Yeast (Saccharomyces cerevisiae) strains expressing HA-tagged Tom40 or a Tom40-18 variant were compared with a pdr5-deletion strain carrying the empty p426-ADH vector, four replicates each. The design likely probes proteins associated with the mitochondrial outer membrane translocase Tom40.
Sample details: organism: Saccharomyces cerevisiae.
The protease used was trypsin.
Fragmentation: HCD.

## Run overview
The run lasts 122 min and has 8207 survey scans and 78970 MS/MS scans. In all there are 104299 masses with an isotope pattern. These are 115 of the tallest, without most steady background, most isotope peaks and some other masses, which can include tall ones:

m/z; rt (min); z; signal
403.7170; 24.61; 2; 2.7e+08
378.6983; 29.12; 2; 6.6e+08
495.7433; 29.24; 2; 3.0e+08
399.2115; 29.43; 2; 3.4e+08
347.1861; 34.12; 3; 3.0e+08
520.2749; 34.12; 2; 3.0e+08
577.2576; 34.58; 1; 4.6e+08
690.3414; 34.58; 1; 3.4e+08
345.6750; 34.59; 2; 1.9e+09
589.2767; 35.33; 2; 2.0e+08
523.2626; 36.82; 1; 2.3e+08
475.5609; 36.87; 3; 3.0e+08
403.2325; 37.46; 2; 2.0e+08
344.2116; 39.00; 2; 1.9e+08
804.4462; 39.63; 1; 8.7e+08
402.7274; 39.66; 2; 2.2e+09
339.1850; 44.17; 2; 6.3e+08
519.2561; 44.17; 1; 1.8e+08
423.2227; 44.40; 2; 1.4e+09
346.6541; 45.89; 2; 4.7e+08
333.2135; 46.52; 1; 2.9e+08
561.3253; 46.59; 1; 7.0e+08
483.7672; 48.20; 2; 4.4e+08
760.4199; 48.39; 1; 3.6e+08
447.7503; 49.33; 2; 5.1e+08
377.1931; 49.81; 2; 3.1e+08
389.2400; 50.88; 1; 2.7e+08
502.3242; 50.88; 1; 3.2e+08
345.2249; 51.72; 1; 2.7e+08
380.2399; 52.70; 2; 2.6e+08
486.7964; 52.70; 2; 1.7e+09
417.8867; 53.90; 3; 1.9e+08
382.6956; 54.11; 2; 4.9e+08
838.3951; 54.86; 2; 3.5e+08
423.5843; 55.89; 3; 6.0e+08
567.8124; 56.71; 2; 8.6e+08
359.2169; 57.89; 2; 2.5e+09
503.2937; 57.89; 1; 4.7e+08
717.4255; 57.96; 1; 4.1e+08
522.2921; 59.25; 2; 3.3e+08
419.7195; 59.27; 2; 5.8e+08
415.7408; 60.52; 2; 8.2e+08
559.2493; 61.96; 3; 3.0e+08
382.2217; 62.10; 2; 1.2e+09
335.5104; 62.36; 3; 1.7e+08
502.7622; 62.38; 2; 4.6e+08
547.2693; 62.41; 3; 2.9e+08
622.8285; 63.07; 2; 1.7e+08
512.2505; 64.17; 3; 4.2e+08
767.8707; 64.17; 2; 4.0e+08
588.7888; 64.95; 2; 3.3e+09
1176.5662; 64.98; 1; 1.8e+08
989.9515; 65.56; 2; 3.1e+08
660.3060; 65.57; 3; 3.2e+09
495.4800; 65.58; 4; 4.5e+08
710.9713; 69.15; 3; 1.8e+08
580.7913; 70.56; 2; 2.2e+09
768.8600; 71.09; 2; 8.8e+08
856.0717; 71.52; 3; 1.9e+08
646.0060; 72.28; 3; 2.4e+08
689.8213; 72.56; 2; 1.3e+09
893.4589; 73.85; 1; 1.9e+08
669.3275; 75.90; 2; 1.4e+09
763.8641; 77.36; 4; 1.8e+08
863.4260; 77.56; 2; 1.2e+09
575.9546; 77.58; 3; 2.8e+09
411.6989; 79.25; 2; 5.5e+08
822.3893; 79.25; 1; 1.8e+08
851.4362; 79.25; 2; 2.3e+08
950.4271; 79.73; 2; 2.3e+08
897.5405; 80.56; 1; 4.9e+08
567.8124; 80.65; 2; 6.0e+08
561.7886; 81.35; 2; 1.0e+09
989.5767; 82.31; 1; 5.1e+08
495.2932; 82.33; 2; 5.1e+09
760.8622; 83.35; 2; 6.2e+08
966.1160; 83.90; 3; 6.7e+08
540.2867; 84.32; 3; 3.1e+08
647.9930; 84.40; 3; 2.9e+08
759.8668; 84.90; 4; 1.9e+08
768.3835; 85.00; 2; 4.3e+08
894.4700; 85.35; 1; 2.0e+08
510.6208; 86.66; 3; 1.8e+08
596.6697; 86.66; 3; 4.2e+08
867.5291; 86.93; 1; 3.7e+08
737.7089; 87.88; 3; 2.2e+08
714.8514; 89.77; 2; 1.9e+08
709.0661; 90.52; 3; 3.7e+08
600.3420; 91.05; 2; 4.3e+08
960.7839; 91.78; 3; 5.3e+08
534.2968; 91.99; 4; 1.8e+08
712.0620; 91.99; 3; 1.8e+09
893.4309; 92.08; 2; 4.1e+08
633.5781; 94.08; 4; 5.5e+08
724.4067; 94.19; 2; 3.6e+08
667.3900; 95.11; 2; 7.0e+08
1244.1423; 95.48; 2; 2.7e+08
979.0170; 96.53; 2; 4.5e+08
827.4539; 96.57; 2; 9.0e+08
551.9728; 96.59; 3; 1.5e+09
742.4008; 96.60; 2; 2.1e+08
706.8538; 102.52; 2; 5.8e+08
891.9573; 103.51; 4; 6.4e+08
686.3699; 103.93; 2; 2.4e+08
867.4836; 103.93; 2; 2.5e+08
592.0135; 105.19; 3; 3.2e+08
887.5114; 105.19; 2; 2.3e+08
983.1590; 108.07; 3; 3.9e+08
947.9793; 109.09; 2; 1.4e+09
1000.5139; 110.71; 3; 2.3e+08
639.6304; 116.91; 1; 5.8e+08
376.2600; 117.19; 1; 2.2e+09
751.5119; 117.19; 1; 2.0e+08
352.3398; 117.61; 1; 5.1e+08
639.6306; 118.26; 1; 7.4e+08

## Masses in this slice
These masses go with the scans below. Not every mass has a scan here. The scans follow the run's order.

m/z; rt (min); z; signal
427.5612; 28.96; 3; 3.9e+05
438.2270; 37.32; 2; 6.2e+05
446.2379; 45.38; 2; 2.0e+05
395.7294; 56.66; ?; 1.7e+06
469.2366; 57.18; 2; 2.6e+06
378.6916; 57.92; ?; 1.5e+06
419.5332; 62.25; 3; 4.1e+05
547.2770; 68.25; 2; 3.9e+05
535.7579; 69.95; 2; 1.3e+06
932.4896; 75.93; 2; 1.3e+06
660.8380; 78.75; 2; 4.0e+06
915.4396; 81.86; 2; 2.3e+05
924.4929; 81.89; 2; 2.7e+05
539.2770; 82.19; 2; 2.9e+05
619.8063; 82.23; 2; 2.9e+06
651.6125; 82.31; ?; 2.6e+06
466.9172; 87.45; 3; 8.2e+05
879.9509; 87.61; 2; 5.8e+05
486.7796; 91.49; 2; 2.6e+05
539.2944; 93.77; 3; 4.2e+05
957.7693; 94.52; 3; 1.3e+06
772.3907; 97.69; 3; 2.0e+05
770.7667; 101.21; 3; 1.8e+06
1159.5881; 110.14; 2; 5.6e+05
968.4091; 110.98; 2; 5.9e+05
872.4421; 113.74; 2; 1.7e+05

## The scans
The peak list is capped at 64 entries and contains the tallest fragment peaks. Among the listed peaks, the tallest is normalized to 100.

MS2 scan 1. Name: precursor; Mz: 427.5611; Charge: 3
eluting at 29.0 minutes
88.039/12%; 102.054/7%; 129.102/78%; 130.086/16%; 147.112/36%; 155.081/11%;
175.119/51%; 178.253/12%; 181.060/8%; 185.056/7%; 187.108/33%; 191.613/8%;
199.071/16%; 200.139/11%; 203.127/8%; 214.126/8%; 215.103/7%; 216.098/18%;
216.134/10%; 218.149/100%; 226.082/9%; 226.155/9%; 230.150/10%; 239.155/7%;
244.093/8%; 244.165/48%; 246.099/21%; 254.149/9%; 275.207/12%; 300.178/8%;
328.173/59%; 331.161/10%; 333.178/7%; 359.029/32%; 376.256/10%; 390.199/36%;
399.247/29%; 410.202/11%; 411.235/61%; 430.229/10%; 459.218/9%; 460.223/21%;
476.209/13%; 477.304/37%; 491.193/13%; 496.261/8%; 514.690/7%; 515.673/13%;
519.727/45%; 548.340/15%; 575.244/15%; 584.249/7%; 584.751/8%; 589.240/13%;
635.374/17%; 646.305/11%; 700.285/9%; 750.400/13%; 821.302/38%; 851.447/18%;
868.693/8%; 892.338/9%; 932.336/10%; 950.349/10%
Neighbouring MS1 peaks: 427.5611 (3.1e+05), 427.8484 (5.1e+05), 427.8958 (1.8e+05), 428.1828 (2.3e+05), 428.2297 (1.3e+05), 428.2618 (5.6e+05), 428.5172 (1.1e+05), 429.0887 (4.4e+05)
Peaks accounted for:
147.112: y1+ +K
275.207: y2+ +K
376.256: y3+ +T
477.304: y4+ +T
239.155: y4++
548.340: y5+ +A
635.374: y6+ +S
750.400: y7+ +D
851.447: y8+ +T
216.134: b2+ +SK
331.161: b3+ +D
430.229: b4+ +V
646.305: b6+ +TD
129.102: y1-H2O+
130.086: y1-NH3+
230.150: y4-H2O++
88.039: immonium D
Top hit: SKDVTDSATTKK
Conf.: near certain
Lower-ranked matches: none close

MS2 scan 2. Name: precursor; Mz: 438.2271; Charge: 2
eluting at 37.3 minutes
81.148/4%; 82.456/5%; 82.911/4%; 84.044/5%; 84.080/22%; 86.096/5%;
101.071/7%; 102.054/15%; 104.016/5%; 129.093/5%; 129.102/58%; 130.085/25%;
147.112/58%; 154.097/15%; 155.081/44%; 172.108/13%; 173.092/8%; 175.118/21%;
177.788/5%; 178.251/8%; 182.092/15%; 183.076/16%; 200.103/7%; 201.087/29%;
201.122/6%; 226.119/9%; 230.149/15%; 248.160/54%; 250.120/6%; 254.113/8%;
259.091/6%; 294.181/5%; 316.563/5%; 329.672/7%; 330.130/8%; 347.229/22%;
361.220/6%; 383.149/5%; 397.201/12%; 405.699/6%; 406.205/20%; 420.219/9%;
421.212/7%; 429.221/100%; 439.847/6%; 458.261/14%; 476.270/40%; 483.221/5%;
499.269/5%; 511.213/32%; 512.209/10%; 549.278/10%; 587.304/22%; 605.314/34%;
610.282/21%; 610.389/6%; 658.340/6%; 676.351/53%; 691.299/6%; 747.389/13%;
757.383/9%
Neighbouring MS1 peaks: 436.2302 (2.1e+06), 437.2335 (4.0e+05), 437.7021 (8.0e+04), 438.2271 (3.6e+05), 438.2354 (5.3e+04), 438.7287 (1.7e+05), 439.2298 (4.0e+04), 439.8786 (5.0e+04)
Peaks accounted for:
147.112: y1+ +K
248.160: y2+ +T
347.229: y3+ +V
476.270: y4+ +E
605.314: y5+ +E
676.351: y6+ +A
747.389: y7+ +A
200.103: b2+ +QA
129.102: y1-H2O+
130.085: y1-NH3+
230.149: y2-H2O+
458.261: y4-H2O+
587.304: y5-H2O+
658.340: y6-H2O+
329.672: y6-H2O++
182.092: b2-H2O+
183.076: b2-NH3+
254.113: b3-NH3+
511.213: b5-H2O+
610.282: b6-H2O+
101.071: a1+
172.108: a2+
429.221: prec-H2O++
173.092: internal AE-CO
201.087: internal AE
201.122: internal VT
259.091: internal EE
330.130: internal AEE
84.044: immonium E-H2O
84.080: immonium K-NH3
102.054: immonium E
Top hit: QAAEEVTK
Conf.: near certain
Lower-ranked matches: none close

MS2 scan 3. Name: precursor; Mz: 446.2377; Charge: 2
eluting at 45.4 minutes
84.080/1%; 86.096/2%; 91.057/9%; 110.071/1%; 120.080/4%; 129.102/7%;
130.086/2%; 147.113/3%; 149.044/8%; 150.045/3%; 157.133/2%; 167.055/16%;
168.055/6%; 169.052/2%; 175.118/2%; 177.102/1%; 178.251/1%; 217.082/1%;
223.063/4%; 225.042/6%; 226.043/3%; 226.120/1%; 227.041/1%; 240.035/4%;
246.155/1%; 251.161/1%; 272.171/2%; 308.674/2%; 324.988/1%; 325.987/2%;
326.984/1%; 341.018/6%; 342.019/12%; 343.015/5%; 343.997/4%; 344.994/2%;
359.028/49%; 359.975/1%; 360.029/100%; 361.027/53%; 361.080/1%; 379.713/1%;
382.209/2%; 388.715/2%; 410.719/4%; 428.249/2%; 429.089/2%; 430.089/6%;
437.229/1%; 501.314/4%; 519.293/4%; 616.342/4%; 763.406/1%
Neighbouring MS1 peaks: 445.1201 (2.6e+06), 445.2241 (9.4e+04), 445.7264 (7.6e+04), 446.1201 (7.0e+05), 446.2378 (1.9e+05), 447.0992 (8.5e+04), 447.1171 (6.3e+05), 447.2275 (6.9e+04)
Peaks accounted for:
175.118: y1+ +R
272.171: y2+ +P
501.314: y4+ +TK
251.161: y4++
616.342: y5+ +D
308.674: y5++
763.406: y6+ +F
382.209: y6++
410.719: y7++ +G
437.229: prec-H2O++
84.080: immonium K-NH3
120.080: immonium F
Top hit: AGFDTKPR
Conf.: very likely
Lower-ranked matches: none close

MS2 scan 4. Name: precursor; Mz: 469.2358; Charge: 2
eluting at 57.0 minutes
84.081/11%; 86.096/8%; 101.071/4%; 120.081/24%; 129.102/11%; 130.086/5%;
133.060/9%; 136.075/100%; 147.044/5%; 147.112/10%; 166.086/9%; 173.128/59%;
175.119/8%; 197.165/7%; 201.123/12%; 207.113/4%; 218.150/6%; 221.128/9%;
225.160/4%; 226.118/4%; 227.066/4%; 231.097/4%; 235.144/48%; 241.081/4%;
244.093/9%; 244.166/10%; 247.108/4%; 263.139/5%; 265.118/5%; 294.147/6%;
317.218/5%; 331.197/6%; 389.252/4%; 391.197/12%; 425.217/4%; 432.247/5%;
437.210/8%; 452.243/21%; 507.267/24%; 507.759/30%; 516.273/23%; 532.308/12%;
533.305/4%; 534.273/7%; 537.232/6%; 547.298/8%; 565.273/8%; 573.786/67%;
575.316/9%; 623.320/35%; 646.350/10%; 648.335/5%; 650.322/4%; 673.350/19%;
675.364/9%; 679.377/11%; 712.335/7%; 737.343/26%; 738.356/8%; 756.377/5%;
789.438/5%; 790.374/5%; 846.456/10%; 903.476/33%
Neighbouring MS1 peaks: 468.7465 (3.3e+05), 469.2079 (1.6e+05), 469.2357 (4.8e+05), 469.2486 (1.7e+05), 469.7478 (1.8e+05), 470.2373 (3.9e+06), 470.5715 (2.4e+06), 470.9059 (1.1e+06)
Peaks accounted for:
147.112: y1+ +K
294.147: y2+ +M(+15.99)
537.232: y4+ +DQ
650.322: y5+ +L
737.343: y6+ +S
201.123: b2+ +SI
129.102: y1-H2O+
130.086: y1-NH3+
673.350: y6-CH4SO+
173.128: a2+
84.081: immonium K-NH3
86.096: immonium L/I
101.071: immonium Q
Top hit: SISLDQM(+15.99)K
Conf.: near certain
Lower-ranked matches: none close

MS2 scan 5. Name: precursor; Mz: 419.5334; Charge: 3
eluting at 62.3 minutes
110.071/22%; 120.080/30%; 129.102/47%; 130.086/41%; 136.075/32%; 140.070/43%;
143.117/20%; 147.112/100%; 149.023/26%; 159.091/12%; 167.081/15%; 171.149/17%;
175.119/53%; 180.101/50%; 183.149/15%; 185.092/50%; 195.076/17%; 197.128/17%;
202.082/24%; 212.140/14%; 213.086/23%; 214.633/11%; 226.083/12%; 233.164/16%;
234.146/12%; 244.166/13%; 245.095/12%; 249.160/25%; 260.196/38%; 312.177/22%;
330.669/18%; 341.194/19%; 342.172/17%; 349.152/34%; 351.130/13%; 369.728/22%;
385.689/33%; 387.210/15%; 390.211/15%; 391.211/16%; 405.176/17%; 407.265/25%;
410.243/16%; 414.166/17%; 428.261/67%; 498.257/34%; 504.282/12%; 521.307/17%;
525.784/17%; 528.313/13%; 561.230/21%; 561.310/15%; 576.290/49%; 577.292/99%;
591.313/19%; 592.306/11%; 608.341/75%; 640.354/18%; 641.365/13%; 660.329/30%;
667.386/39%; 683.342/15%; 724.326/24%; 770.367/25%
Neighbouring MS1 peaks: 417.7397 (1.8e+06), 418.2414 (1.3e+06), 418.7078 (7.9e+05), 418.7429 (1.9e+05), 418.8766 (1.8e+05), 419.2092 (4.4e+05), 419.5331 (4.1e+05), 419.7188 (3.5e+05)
Peaks accounted for:
175.119: y1+ +R
312.177: y2+ +H
498.257: y3+ +W
683.342: y5+ +GQ
342.172: y5++
770.367: y6+ +S
385.689: y6++
226.083: b2-H2O+
110.071: immonium H
159.091: immonium W
Top hit: ENELSGQWHR isolated at M+1
Conf.: likely
Lower-ranked matches: none close

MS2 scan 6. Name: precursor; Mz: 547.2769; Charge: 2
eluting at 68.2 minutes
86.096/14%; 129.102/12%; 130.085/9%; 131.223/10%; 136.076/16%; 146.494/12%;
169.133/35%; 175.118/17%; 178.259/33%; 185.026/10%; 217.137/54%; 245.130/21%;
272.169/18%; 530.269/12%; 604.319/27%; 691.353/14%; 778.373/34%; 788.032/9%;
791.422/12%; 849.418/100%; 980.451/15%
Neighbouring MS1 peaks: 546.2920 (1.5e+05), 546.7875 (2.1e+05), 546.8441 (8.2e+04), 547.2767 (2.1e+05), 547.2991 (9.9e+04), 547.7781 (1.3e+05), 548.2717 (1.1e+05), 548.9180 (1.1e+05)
Peaks accounted for:
175.118: y1+ +R
604.319: y5+
691.353: y6+ +S
778.373: y7+ +S
849.418: y8+ +A
980.451: y9+ +M
245.130: b2+ +LM
217.137: a2+
86.096: immonium L/I
Top hit: LMASSPQFGR
Conf.: near certain
Lower-ranked matches: none close

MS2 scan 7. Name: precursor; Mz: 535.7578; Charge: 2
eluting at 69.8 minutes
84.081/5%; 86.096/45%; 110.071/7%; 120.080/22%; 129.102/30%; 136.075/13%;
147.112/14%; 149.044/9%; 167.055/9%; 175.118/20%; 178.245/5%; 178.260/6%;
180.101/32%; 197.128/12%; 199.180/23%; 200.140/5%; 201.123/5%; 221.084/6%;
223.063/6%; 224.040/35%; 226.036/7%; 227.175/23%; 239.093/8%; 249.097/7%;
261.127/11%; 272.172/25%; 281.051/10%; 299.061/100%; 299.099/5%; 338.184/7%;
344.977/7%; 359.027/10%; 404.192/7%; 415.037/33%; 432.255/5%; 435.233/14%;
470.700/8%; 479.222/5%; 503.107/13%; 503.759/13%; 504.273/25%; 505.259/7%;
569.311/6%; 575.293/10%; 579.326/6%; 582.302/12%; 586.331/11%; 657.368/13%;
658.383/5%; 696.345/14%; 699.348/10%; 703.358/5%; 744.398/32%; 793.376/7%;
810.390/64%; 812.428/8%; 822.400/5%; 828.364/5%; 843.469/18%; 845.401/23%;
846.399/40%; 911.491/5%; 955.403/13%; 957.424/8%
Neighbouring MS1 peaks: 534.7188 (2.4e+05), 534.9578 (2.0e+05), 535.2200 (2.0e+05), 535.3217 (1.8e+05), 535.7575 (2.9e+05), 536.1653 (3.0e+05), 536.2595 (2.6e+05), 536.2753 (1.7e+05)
Peaks accounted for:
175.118: y1+ +R
272.172: y2+ +P
435.233: y3+ +Y
582.302: y4+ +F
696.345: y5+ +N
810.390: y6+ +N
957.424: y7+ +M(+15.99)
261.127: b2+ +LM(+15.99)
470.700: y7-NH3++
197.128: b2-CH4SO+
503.759: prec-CH4SO++
86.096: immonium L/I
120.080: immonium F
136.075: immonium Y
Top hit: LM(+15.99)NNFYPR
Conf.: near certain
Lower-ranked matches: none close

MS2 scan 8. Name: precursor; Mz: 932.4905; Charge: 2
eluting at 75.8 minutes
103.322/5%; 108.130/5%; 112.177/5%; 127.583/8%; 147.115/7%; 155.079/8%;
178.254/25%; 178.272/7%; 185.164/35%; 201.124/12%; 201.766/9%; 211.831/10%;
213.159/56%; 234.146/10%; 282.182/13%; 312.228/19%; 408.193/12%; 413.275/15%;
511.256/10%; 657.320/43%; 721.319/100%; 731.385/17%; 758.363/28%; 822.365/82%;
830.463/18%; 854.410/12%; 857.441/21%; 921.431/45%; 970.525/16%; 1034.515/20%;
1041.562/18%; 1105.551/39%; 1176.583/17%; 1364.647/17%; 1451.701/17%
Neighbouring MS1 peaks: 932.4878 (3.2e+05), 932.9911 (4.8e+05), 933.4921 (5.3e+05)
Peaks accounted for:
147.115: y1+ +K
408.193: y3+ +M(+15.99)N
721.319: y6+ +PTD
822.365: y7+ +T
921.431: y8+ +V
1034.515: y9+ +L
1105.551: y10+ +A
1176.583: y11+ +A
1451.701: y14+ +SST
213.159: b2+ +VI
312.228: b3+ +V
413.275: b4+ +T
830.463: b9+
657.320: y6-CH4SO+
758.363: y7-CH4SO+
185.164: a2+
201.124: internal VT
Top hit: VIVTSSTAALVTPTDM(+15.99)NK
Conf.: near certain
Lower-ranked matches: none close

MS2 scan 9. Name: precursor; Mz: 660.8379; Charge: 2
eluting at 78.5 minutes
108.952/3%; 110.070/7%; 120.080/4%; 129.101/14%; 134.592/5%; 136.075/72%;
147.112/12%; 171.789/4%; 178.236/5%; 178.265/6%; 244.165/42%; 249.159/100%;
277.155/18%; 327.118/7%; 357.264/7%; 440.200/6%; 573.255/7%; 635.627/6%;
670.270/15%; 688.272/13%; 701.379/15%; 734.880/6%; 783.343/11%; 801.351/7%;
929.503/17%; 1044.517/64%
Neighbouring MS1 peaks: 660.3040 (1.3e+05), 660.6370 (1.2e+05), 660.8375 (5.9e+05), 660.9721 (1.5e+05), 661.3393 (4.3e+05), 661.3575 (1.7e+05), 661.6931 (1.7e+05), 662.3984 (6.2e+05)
Peaks accounted for:
147.112: y1+ +K
244.165: y2+ +P
701.379: y6+
929.503: y8+ +DI
1044.517: y9+ +D
277.155: b2+ +YI
129.101: y1-H2O+
249.159: a2+
136.075: immonium Y
Top hit: YIDDIDQTIPK
Conf.: near certain
Lower-ranked matches: none close

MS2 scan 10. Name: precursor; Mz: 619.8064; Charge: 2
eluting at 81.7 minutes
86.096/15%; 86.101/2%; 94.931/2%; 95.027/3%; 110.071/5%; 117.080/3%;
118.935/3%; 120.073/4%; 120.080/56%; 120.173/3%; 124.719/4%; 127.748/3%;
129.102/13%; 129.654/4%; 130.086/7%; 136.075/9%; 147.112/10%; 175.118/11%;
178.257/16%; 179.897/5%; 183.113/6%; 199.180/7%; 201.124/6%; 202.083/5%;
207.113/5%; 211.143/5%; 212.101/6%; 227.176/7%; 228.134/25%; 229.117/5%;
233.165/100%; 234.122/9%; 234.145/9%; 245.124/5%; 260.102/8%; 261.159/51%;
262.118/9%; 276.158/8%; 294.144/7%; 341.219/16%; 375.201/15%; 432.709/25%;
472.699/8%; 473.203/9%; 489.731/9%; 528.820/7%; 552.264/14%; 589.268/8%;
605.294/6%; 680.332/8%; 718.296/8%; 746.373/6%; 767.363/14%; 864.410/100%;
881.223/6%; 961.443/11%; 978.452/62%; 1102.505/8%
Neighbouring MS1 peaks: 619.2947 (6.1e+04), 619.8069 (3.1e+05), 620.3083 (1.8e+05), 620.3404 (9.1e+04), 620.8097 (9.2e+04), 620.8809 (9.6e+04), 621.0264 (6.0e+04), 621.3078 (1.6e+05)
Peaks accounted for:
147.112: y1+ +K
276.158: y2+ +E
552.264: y4+ +FE
680.332: y5+ +Q
767.363: y6+ +S
864.410: y7+ +P
432.709: y7++
978.452: y8+ +N
489.731: y8++
261.159: b2+ +FL
375.201: b3+ +N
129.102: y1-H2O+
130.086: y1-NH3+
233.165: a2+
212.101: internal NP
228.134: internal LN
86.096: immonium L/I
120.080: immonium F
Top hit: FLNPSQFEEK
Conf.: near certain
Lower-ranked matches: none close

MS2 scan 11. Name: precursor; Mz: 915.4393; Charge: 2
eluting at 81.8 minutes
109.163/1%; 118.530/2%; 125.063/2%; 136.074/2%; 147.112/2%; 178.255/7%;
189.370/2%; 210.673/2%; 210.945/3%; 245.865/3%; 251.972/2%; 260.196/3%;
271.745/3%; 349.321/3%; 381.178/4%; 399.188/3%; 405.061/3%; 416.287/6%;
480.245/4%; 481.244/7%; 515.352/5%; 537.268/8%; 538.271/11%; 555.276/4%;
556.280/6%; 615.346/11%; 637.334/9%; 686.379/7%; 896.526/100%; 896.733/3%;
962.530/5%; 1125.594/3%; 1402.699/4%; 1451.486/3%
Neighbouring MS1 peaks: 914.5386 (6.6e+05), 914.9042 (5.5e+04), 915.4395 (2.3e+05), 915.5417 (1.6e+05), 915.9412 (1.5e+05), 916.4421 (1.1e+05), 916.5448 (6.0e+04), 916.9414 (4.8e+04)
Peaks accounted for:
147.112: y1+ +K
615.346: y6+
686.379: y7+ +A
962.530: y9+ +YL
1125.594: y10+ +Y
1402.699: y12+ +NY
136.074: immonium Y
Top hit: DPNTNYYYLAPSGVQK
Conf.: very likely
Lower-ranked matches: none close

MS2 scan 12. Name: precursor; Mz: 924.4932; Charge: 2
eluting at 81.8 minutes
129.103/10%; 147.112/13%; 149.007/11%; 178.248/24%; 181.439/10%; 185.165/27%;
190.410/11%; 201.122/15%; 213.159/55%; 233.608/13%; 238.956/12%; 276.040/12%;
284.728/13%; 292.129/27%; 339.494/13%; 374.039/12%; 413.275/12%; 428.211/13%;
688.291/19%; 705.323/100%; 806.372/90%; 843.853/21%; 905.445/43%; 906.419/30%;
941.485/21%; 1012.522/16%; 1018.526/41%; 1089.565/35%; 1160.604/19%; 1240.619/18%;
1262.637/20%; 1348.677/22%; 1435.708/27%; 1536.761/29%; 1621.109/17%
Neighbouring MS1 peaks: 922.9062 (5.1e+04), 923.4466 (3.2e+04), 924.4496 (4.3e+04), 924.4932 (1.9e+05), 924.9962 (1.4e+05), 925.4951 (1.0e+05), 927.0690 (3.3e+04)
Relative to scan 8, the neutral mass is about 15.99 Da lighter. Shared peaks include scan 8's b2+, b4+ and y1+. Shifted by that mass: that scan's y6+ to 705.323, y7+ to 806.372, y8+ to 905.445, y9+ to 1018.526, y10+ to 1089.565.
Peaks accounted for:
147.112: y1+ +K
705.323: y6+
806.372: y7+ +T
905.445: y8+ +V
1018.526: y9+ +L
1089.565: y10+ +A
1160.604: y11+ +A
1348.677: y13+ +ST
1435.708: y14+ +S
1536.761: y15+ +T
213.159: b2+ +VI
413.275: b4+ +VT
129.103: y1-H2O+
688.291: y6-NH3+
185.165: a2+
201.122: internal VT
Top hit: VIVTSSTAALVTPTDMNK
Conf.: near certain
Lower-ranked matches: none close

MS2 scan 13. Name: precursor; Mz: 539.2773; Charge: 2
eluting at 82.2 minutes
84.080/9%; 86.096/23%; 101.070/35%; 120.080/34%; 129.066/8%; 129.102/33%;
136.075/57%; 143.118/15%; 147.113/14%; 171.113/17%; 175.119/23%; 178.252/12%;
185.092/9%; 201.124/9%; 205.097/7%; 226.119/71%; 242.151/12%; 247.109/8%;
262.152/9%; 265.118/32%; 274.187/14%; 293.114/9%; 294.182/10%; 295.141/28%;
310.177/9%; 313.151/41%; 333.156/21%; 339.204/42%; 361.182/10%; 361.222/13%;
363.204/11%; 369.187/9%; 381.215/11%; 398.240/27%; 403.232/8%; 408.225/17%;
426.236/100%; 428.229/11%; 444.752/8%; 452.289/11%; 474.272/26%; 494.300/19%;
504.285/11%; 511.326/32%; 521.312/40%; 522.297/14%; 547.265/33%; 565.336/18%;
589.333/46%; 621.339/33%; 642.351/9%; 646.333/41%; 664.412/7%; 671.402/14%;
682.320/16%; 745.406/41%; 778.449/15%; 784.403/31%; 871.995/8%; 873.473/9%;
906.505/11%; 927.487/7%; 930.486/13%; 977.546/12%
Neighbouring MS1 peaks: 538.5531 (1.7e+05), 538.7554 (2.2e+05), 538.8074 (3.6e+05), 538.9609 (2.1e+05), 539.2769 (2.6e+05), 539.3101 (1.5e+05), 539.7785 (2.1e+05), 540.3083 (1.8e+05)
Peaks accounted for:
175.119: y1+ +R
361.182: y3+ +GE
547.265: y4+ +W
646.333: y5+ +V
745.406: y6+ +V
873.473: y7+ +Q
930.486: y8+ +G
205.097: b2+ +FG
333.156: b3+ +Q
428.229: y7-H2O++
101.070: immonium Q
120.080: immonium F
Top hit: FGQVVWGER
Conf.: near certain
Lower-ranked matches: none close

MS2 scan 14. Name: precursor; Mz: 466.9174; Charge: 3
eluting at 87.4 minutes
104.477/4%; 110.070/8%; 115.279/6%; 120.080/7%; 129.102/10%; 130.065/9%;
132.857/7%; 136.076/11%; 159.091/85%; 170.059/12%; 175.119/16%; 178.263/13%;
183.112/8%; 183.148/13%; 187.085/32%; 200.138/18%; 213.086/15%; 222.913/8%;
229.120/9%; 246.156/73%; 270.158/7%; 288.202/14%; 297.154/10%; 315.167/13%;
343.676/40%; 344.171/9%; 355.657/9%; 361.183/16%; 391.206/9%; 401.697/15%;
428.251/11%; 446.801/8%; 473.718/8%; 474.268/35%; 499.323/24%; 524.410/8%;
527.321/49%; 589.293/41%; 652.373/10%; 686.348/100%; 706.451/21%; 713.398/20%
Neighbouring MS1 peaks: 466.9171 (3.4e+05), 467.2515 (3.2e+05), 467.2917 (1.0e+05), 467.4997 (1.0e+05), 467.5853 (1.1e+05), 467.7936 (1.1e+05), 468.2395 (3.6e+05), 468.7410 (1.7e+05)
Peaks accounted for:
175.119: y1+ +R
246.156: y2+ +A
361.183: y3+ +D
474.268: y4+ +L
589.293: y5+ +D
686.348: y6+ +P
343.676: y6++
200.138: b2+ +KA
315.167: b3+ +D
428.251: b4+ +I
527.321: b5+ +V
713.398: b6+ +W
183.112: b2-NH3+
297.154: b3-H2O+
499.323: a5+
213.086: internal PD
229.120: internal DI
159.091: immonium W
Top hit: KADIVWPDLDAR
Conf.: near certain
Lower-ranked matches: none close

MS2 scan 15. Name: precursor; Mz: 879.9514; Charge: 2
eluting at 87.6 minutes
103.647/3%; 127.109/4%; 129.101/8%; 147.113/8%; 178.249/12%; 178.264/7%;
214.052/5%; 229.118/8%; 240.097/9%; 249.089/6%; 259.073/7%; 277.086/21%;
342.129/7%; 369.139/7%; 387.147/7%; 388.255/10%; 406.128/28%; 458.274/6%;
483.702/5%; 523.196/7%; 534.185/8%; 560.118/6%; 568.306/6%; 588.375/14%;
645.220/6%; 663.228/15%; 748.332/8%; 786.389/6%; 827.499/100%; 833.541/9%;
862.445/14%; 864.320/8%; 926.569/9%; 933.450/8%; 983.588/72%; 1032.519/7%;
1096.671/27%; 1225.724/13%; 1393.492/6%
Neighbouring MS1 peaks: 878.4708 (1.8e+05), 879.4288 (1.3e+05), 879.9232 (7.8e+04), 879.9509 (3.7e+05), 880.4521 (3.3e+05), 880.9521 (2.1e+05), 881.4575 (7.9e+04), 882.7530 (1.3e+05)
Peaks accounted for:
147.113: y1+ +K
388.255: y4+ +AGI
588.375: y6+ +SL
827.499: y9+ +PAA
926.569: y10+ +V
983.588: y11+ +G
1096.671: y12+ +I
1225.724: y13+ +E
277.086: b2+ +M(+15.99)E
406.128: b3+ +E
534.185: b4+ +Q
663.228: b5+ +E
129.101: y1-H2O+
259.073: b2-H2O+
342.129: b3-CH4SO+
645.220: b5-H2O+
249.089: a2+
Top hit: M(+15.99)EEQEIGVPAASLAGIK
Conf.: near certain
Lower-ranked matches: none close

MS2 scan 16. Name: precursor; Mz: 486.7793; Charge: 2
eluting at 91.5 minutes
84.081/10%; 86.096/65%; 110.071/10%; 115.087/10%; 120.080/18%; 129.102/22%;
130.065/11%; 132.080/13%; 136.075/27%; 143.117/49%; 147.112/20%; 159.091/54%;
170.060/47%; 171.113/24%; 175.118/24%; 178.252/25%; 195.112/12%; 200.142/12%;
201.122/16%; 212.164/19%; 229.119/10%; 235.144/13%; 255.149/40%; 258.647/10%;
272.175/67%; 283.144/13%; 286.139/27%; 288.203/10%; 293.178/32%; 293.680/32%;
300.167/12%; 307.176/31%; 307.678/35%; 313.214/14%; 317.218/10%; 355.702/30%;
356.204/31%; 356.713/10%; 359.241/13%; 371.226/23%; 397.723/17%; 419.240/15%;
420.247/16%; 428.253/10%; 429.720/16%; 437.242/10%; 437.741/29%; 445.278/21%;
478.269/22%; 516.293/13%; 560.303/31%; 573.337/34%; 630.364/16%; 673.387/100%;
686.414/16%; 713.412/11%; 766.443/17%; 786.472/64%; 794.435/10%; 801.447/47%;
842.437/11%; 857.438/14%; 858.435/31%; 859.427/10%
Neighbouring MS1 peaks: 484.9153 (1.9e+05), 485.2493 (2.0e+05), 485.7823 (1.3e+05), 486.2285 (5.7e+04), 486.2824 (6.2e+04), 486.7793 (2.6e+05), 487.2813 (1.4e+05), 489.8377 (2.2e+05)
Peaks accounted for:
147.112: y1+ +K
317.218: y3+ +GI
445.278: y4+ +Q
560.303: y5+ +D
673.387: y6+ +L
786.472: y7+ +L
300.167: b2+ +WL
129.102: y1-H2O+
428.253: y4-NH3+
272.175: a2+
478.269: prec-NH3++
84.081: immonium K-NH3
86.096: immonium L/I
159.091: immonium W
Top hit: WLLDQGIK
Conf.: near certain
Lower-ranked matches: none close

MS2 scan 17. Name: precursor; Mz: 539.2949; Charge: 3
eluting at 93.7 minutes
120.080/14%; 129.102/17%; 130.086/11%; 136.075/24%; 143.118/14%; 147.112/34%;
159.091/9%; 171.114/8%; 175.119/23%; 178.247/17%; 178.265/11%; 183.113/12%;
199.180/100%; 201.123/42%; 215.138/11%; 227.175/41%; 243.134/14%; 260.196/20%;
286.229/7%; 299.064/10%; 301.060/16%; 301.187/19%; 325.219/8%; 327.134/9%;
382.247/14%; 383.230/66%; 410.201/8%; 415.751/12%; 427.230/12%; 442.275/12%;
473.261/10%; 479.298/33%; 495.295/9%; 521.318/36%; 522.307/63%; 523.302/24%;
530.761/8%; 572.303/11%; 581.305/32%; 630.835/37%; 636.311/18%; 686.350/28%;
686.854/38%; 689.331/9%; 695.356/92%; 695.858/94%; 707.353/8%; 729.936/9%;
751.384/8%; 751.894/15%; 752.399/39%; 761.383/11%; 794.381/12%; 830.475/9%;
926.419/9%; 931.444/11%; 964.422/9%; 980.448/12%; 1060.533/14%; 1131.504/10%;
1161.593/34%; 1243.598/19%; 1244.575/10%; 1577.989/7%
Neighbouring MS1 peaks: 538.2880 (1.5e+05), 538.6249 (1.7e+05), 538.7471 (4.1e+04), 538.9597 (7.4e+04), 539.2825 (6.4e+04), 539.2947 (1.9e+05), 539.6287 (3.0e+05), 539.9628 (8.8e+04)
Peaks accounted for:
147.112: y1+ +K
260.196: y2+ +L
830.475: y6+
415.751: y6++
473.261: y7++ +D
1060.533: y8+ +D
1161.593: y9+ +T
581.305: y9++
630.835: y10++ +V
695.356: y11++ +E
751.894: y12++ +L
227.175: b2+ +LL
129.102: y1-H2O+
130.086: y1-NH3+
572.303: y9-H2O++
686.350: y11-H2O++
686.854: y11-NH3++
199.180: a2+
159.091: immonium W
695.858: y11++ isotope
Top hit: LLEVTDDDRLWLK
Conf.: near certain
Lower-ranked matches: none close

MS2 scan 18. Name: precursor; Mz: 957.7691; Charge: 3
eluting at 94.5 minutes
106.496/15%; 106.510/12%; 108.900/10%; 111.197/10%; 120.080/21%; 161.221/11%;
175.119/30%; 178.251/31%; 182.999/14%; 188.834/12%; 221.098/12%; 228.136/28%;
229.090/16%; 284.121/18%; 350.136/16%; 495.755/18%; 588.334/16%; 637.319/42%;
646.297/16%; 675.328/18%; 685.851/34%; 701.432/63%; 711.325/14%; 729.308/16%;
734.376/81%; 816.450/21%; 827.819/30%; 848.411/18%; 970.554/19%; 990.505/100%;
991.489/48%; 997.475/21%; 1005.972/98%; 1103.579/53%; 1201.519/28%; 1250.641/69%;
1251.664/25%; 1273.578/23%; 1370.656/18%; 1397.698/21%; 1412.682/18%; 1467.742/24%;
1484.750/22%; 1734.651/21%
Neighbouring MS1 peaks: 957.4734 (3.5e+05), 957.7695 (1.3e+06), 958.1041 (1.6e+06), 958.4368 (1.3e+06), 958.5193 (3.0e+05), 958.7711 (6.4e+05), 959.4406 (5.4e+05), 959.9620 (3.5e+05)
Peaks accounted for:
175.119: y1+ +R
701.432: y6+
816.450: y7+ +D
990.505: y8+ +C[+71.0371]
495.755: y8++
1103.579: y9+ +I
1250.641: y10+ +F
1397.698: y11+ +F
1484.750: y12+ +S
1005.972: y17++
228.136: b2+ +IN
1467.742: y12-NH3+
734.376: y12-NH3++
997.475: y17-NH3++
229.090: internal NN
284.121: internal PGE
120.080: immonium F
Top hit: INNETC[+71.0371]DPGEENSFFIC[+71.0371]DLGEVKR
Conf.: very likely
Lower-ranked matches: none close

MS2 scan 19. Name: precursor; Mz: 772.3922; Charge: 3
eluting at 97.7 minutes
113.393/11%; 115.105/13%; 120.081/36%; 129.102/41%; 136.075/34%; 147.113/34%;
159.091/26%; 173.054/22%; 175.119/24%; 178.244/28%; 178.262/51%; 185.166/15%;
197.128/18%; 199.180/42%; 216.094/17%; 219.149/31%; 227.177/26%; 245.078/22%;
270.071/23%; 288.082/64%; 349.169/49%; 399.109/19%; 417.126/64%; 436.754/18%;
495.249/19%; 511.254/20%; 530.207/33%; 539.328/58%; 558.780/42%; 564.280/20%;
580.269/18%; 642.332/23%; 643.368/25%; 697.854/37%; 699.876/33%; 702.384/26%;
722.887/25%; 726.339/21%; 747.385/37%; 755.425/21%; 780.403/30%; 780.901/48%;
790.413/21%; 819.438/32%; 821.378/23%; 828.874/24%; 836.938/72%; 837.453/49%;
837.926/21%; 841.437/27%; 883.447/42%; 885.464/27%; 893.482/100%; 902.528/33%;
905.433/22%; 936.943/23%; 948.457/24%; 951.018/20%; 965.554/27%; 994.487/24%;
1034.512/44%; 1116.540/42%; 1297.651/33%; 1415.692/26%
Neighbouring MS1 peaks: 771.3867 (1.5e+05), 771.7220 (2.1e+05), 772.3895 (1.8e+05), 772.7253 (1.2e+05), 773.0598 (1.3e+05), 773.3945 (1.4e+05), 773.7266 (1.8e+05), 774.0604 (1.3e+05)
Peaks accounted for:
147.113: y1+ +K
349.169: y3+ +SD
902.528: y8+
722.887: y13++
780.403: y14++ +D
836.938: y15++ +I
893.482: y16++ +I
173.054: b2+ +DG
288.082: b3+ +D
417.126: b4+ +E
530.207: b5+ +I
821.378: b15++
129.102: y1-H2O+
270.071: b3-H2O+
399.109: b4-H2O+
780.901: y14++ isotope
Top hit: DGDEIIIDADNNKIDLLVSDK
Conf.: near certain
Lower-ranked matches: none close

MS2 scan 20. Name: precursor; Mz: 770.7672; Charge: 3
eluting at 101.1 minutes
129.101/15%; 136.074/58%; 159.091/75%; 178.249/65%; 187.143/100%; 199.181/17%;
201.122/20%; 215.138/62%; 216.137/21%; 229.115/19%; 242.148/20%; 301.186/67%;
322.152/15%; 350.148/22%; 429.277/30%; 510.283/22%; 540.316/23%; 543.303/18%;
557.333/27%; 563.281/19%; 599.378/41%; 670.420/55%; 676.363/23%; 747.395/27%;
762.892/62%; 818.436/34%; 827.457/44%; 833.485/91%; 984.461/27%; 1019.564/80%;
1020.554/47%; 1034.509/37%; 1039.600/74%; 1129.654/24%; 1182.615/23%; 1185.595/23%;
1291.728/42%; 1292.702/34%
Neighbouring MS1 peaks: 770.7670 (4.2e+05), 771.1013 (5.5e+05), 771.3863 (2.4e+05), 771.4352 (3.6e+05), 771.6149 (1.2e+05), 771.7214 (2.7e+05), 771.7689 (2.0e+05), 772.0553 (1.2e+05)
Peaks accounted for: no assignments
Top hit: unassigned

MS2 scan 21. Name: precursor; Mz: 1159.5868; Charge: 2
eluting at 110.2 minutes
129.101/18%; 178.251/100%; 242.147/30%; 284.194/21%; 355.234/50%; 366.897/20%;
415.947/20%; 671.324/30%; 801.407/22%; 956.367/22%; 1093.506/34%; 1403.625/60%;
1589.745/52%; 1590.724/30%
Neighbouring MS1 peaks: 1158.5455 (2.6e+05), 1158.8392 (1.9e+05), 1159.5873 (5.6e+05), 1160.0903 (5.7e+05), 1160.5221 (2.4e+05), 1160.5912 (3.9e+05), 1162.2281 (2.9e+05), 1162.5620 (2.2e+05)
Peaks accounted for:
801.407: y7+
1093.506: y9+ +YE
1403.625: y11+ +FY
1589.745: y13+ +SV
284.194: b3+ +LGL
355.234: b4+ +A
129.101: y1-H2O+
242.147: internal IQ
Top hit: LGLALNFSVFYYEIQNSPDK
Conf.: very likely
Lower-ranked matches: none close

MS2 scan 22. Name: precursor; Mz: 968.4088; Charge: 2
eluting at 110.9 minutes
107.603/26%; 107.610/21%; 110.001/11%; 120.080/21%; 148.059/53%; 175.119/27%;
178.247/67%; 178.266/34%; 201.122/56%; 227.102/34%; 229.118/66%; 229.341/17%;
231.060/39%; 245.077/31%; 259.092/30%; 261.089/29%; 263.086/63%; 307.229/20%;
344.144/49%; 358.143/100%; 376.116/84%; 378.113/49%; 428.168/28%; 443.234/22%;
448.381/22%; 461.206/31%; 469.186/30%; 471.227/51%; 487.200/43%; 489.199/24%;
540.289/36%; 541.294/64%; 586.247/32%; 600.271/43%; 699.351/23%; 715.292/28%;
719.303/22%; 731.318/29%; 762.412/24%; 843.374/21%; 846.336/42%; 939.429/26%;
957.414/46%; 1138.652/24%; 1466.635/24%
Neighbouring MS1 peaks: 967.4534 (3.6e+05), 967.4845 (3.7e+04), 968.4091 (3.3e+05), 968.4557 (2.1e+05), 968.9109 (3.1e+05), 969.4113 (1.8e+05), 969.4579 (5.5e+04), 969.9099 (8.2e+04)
Peaks accounted for:
148.059: y1+ +E
263.086: y2+ +D
378.113: y3+ +D
719.303: y6+ +LDI
261.089: b2+ +ME
376.116: b3+ +D
489.199: b4+ +L
586.247: b5+ +P
715.292: b6+ +E
846.336: b7+ +M
245.077: y2-H2O+
461.206: a4+
344.144: internal DID
358.143: internal PEM
471.227: internal LPEM
487.200: internal EELD
Top hit: MEDLPEMIEELDIDDE
Conf.: near certain
Lower-ranked matches: none close

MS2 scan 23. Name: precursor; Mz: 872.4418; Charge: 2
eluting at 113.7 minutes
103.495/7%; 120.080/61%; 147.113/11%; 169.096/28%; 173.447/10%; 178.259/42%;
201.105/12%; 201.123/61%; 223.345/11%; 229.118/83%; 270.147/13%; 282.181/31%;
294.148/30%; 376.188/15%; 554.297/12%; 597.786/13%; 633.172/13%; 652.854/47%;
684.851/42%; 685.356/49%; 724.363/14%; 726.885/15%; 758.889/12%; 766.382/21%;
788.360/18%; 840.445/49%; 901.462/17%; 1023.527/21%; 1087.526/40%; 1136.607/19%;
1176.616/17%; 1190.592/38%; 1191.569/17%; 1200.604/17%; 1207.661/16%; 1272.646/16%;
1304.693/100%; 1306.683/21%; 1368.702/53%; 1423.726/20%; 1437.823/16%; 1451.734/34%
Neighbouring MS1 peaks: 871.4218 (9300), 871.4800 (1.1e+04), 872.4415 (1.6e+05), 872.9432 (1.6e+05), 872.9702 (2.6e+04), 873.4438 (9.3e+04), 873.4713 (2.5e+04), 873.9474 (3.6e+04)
Peaks accounted for:
147.113: y1+ +K
294.148: y2+ +M(+15.99)
554.297: y4+ +LF
788.360: y6+ +PD(+21.98)
901.462: y7+ +I
1087.526: y8+ +W
1200.604: y9+ +L
1368.702: y11+ +PA
684.851: y11++
229.118: b2+ +DL
376.188: b3+ +F
1190.592: b10+
724.363: y6-CH4SO+
1023.527: y8-CH4SO+
1136.607: y9-CH4SO+
1304.693: y11-CH4SO+
652.854: y11-CH4SO++
201.123: a2+
840.445: prec-CH4SO++
169.096: internal PA
282.181: internal PAL
120.080: immonium F
685.356: y11++ isotope
Top hit: DLFPALWIPDLFM(+15.99)K with a sodium ion in place of a proton (+21.982 Da); the site is not settled
Conf.: very likely
Lower-ranked matches: none close

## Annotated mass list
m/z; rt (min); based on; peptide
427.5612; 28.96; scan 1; SKDVTDSATTKK
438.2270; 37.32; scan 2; QAAEEVTK
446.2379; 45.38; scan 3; AGFDTKPR
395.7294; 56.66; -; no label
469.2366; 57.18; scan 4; SISLDQM(+15.99)K
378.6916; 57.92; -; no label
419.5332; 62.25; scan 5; ENELSGQWHR isolated at M+1 (uncertain)
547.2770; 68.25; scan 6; LMASSPQFGR
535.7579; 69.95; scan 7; LM(+15.99)NNFYPR
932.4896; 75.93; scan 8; VIVTSSTAALVTPTDM(+15.99)NK
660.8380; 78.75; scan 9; YIDDIDQTIPK
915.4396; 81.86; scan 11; DPNTNYYYLAPSGVQK
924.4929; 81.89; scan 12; VIVTSSTAALVTPTDMNK
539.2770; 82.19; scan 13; FGQVVWGER
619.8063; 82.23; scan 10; FLNPSQFEEK
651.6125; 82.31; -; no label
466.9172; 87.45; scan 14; KADIVWPDLDAR
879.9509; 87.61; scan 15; M(+15.99)EEQEIGVPAASLAGIK
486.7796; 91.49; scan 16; WLLDQGIK
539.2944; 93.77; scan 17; LLEVTDDDRLWLK
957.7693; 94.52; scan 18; INNETC[+71.0371]DPGEENSFFIC[+71.0371]DLGEVKR
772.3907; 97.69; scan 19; DGDEIIIDADNNKIDLLVSDK
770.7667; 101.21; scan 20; no label
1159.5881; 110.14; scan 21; LGLALNFSVFYYEIQNSPDK
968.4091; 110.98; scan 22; MEDLPEMIEELDIDDE
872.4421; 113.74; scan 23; DLFPALWIPDLFM(+15.99)K with a sodium ion in place of a proton (+21.982 Da) (unlocalised)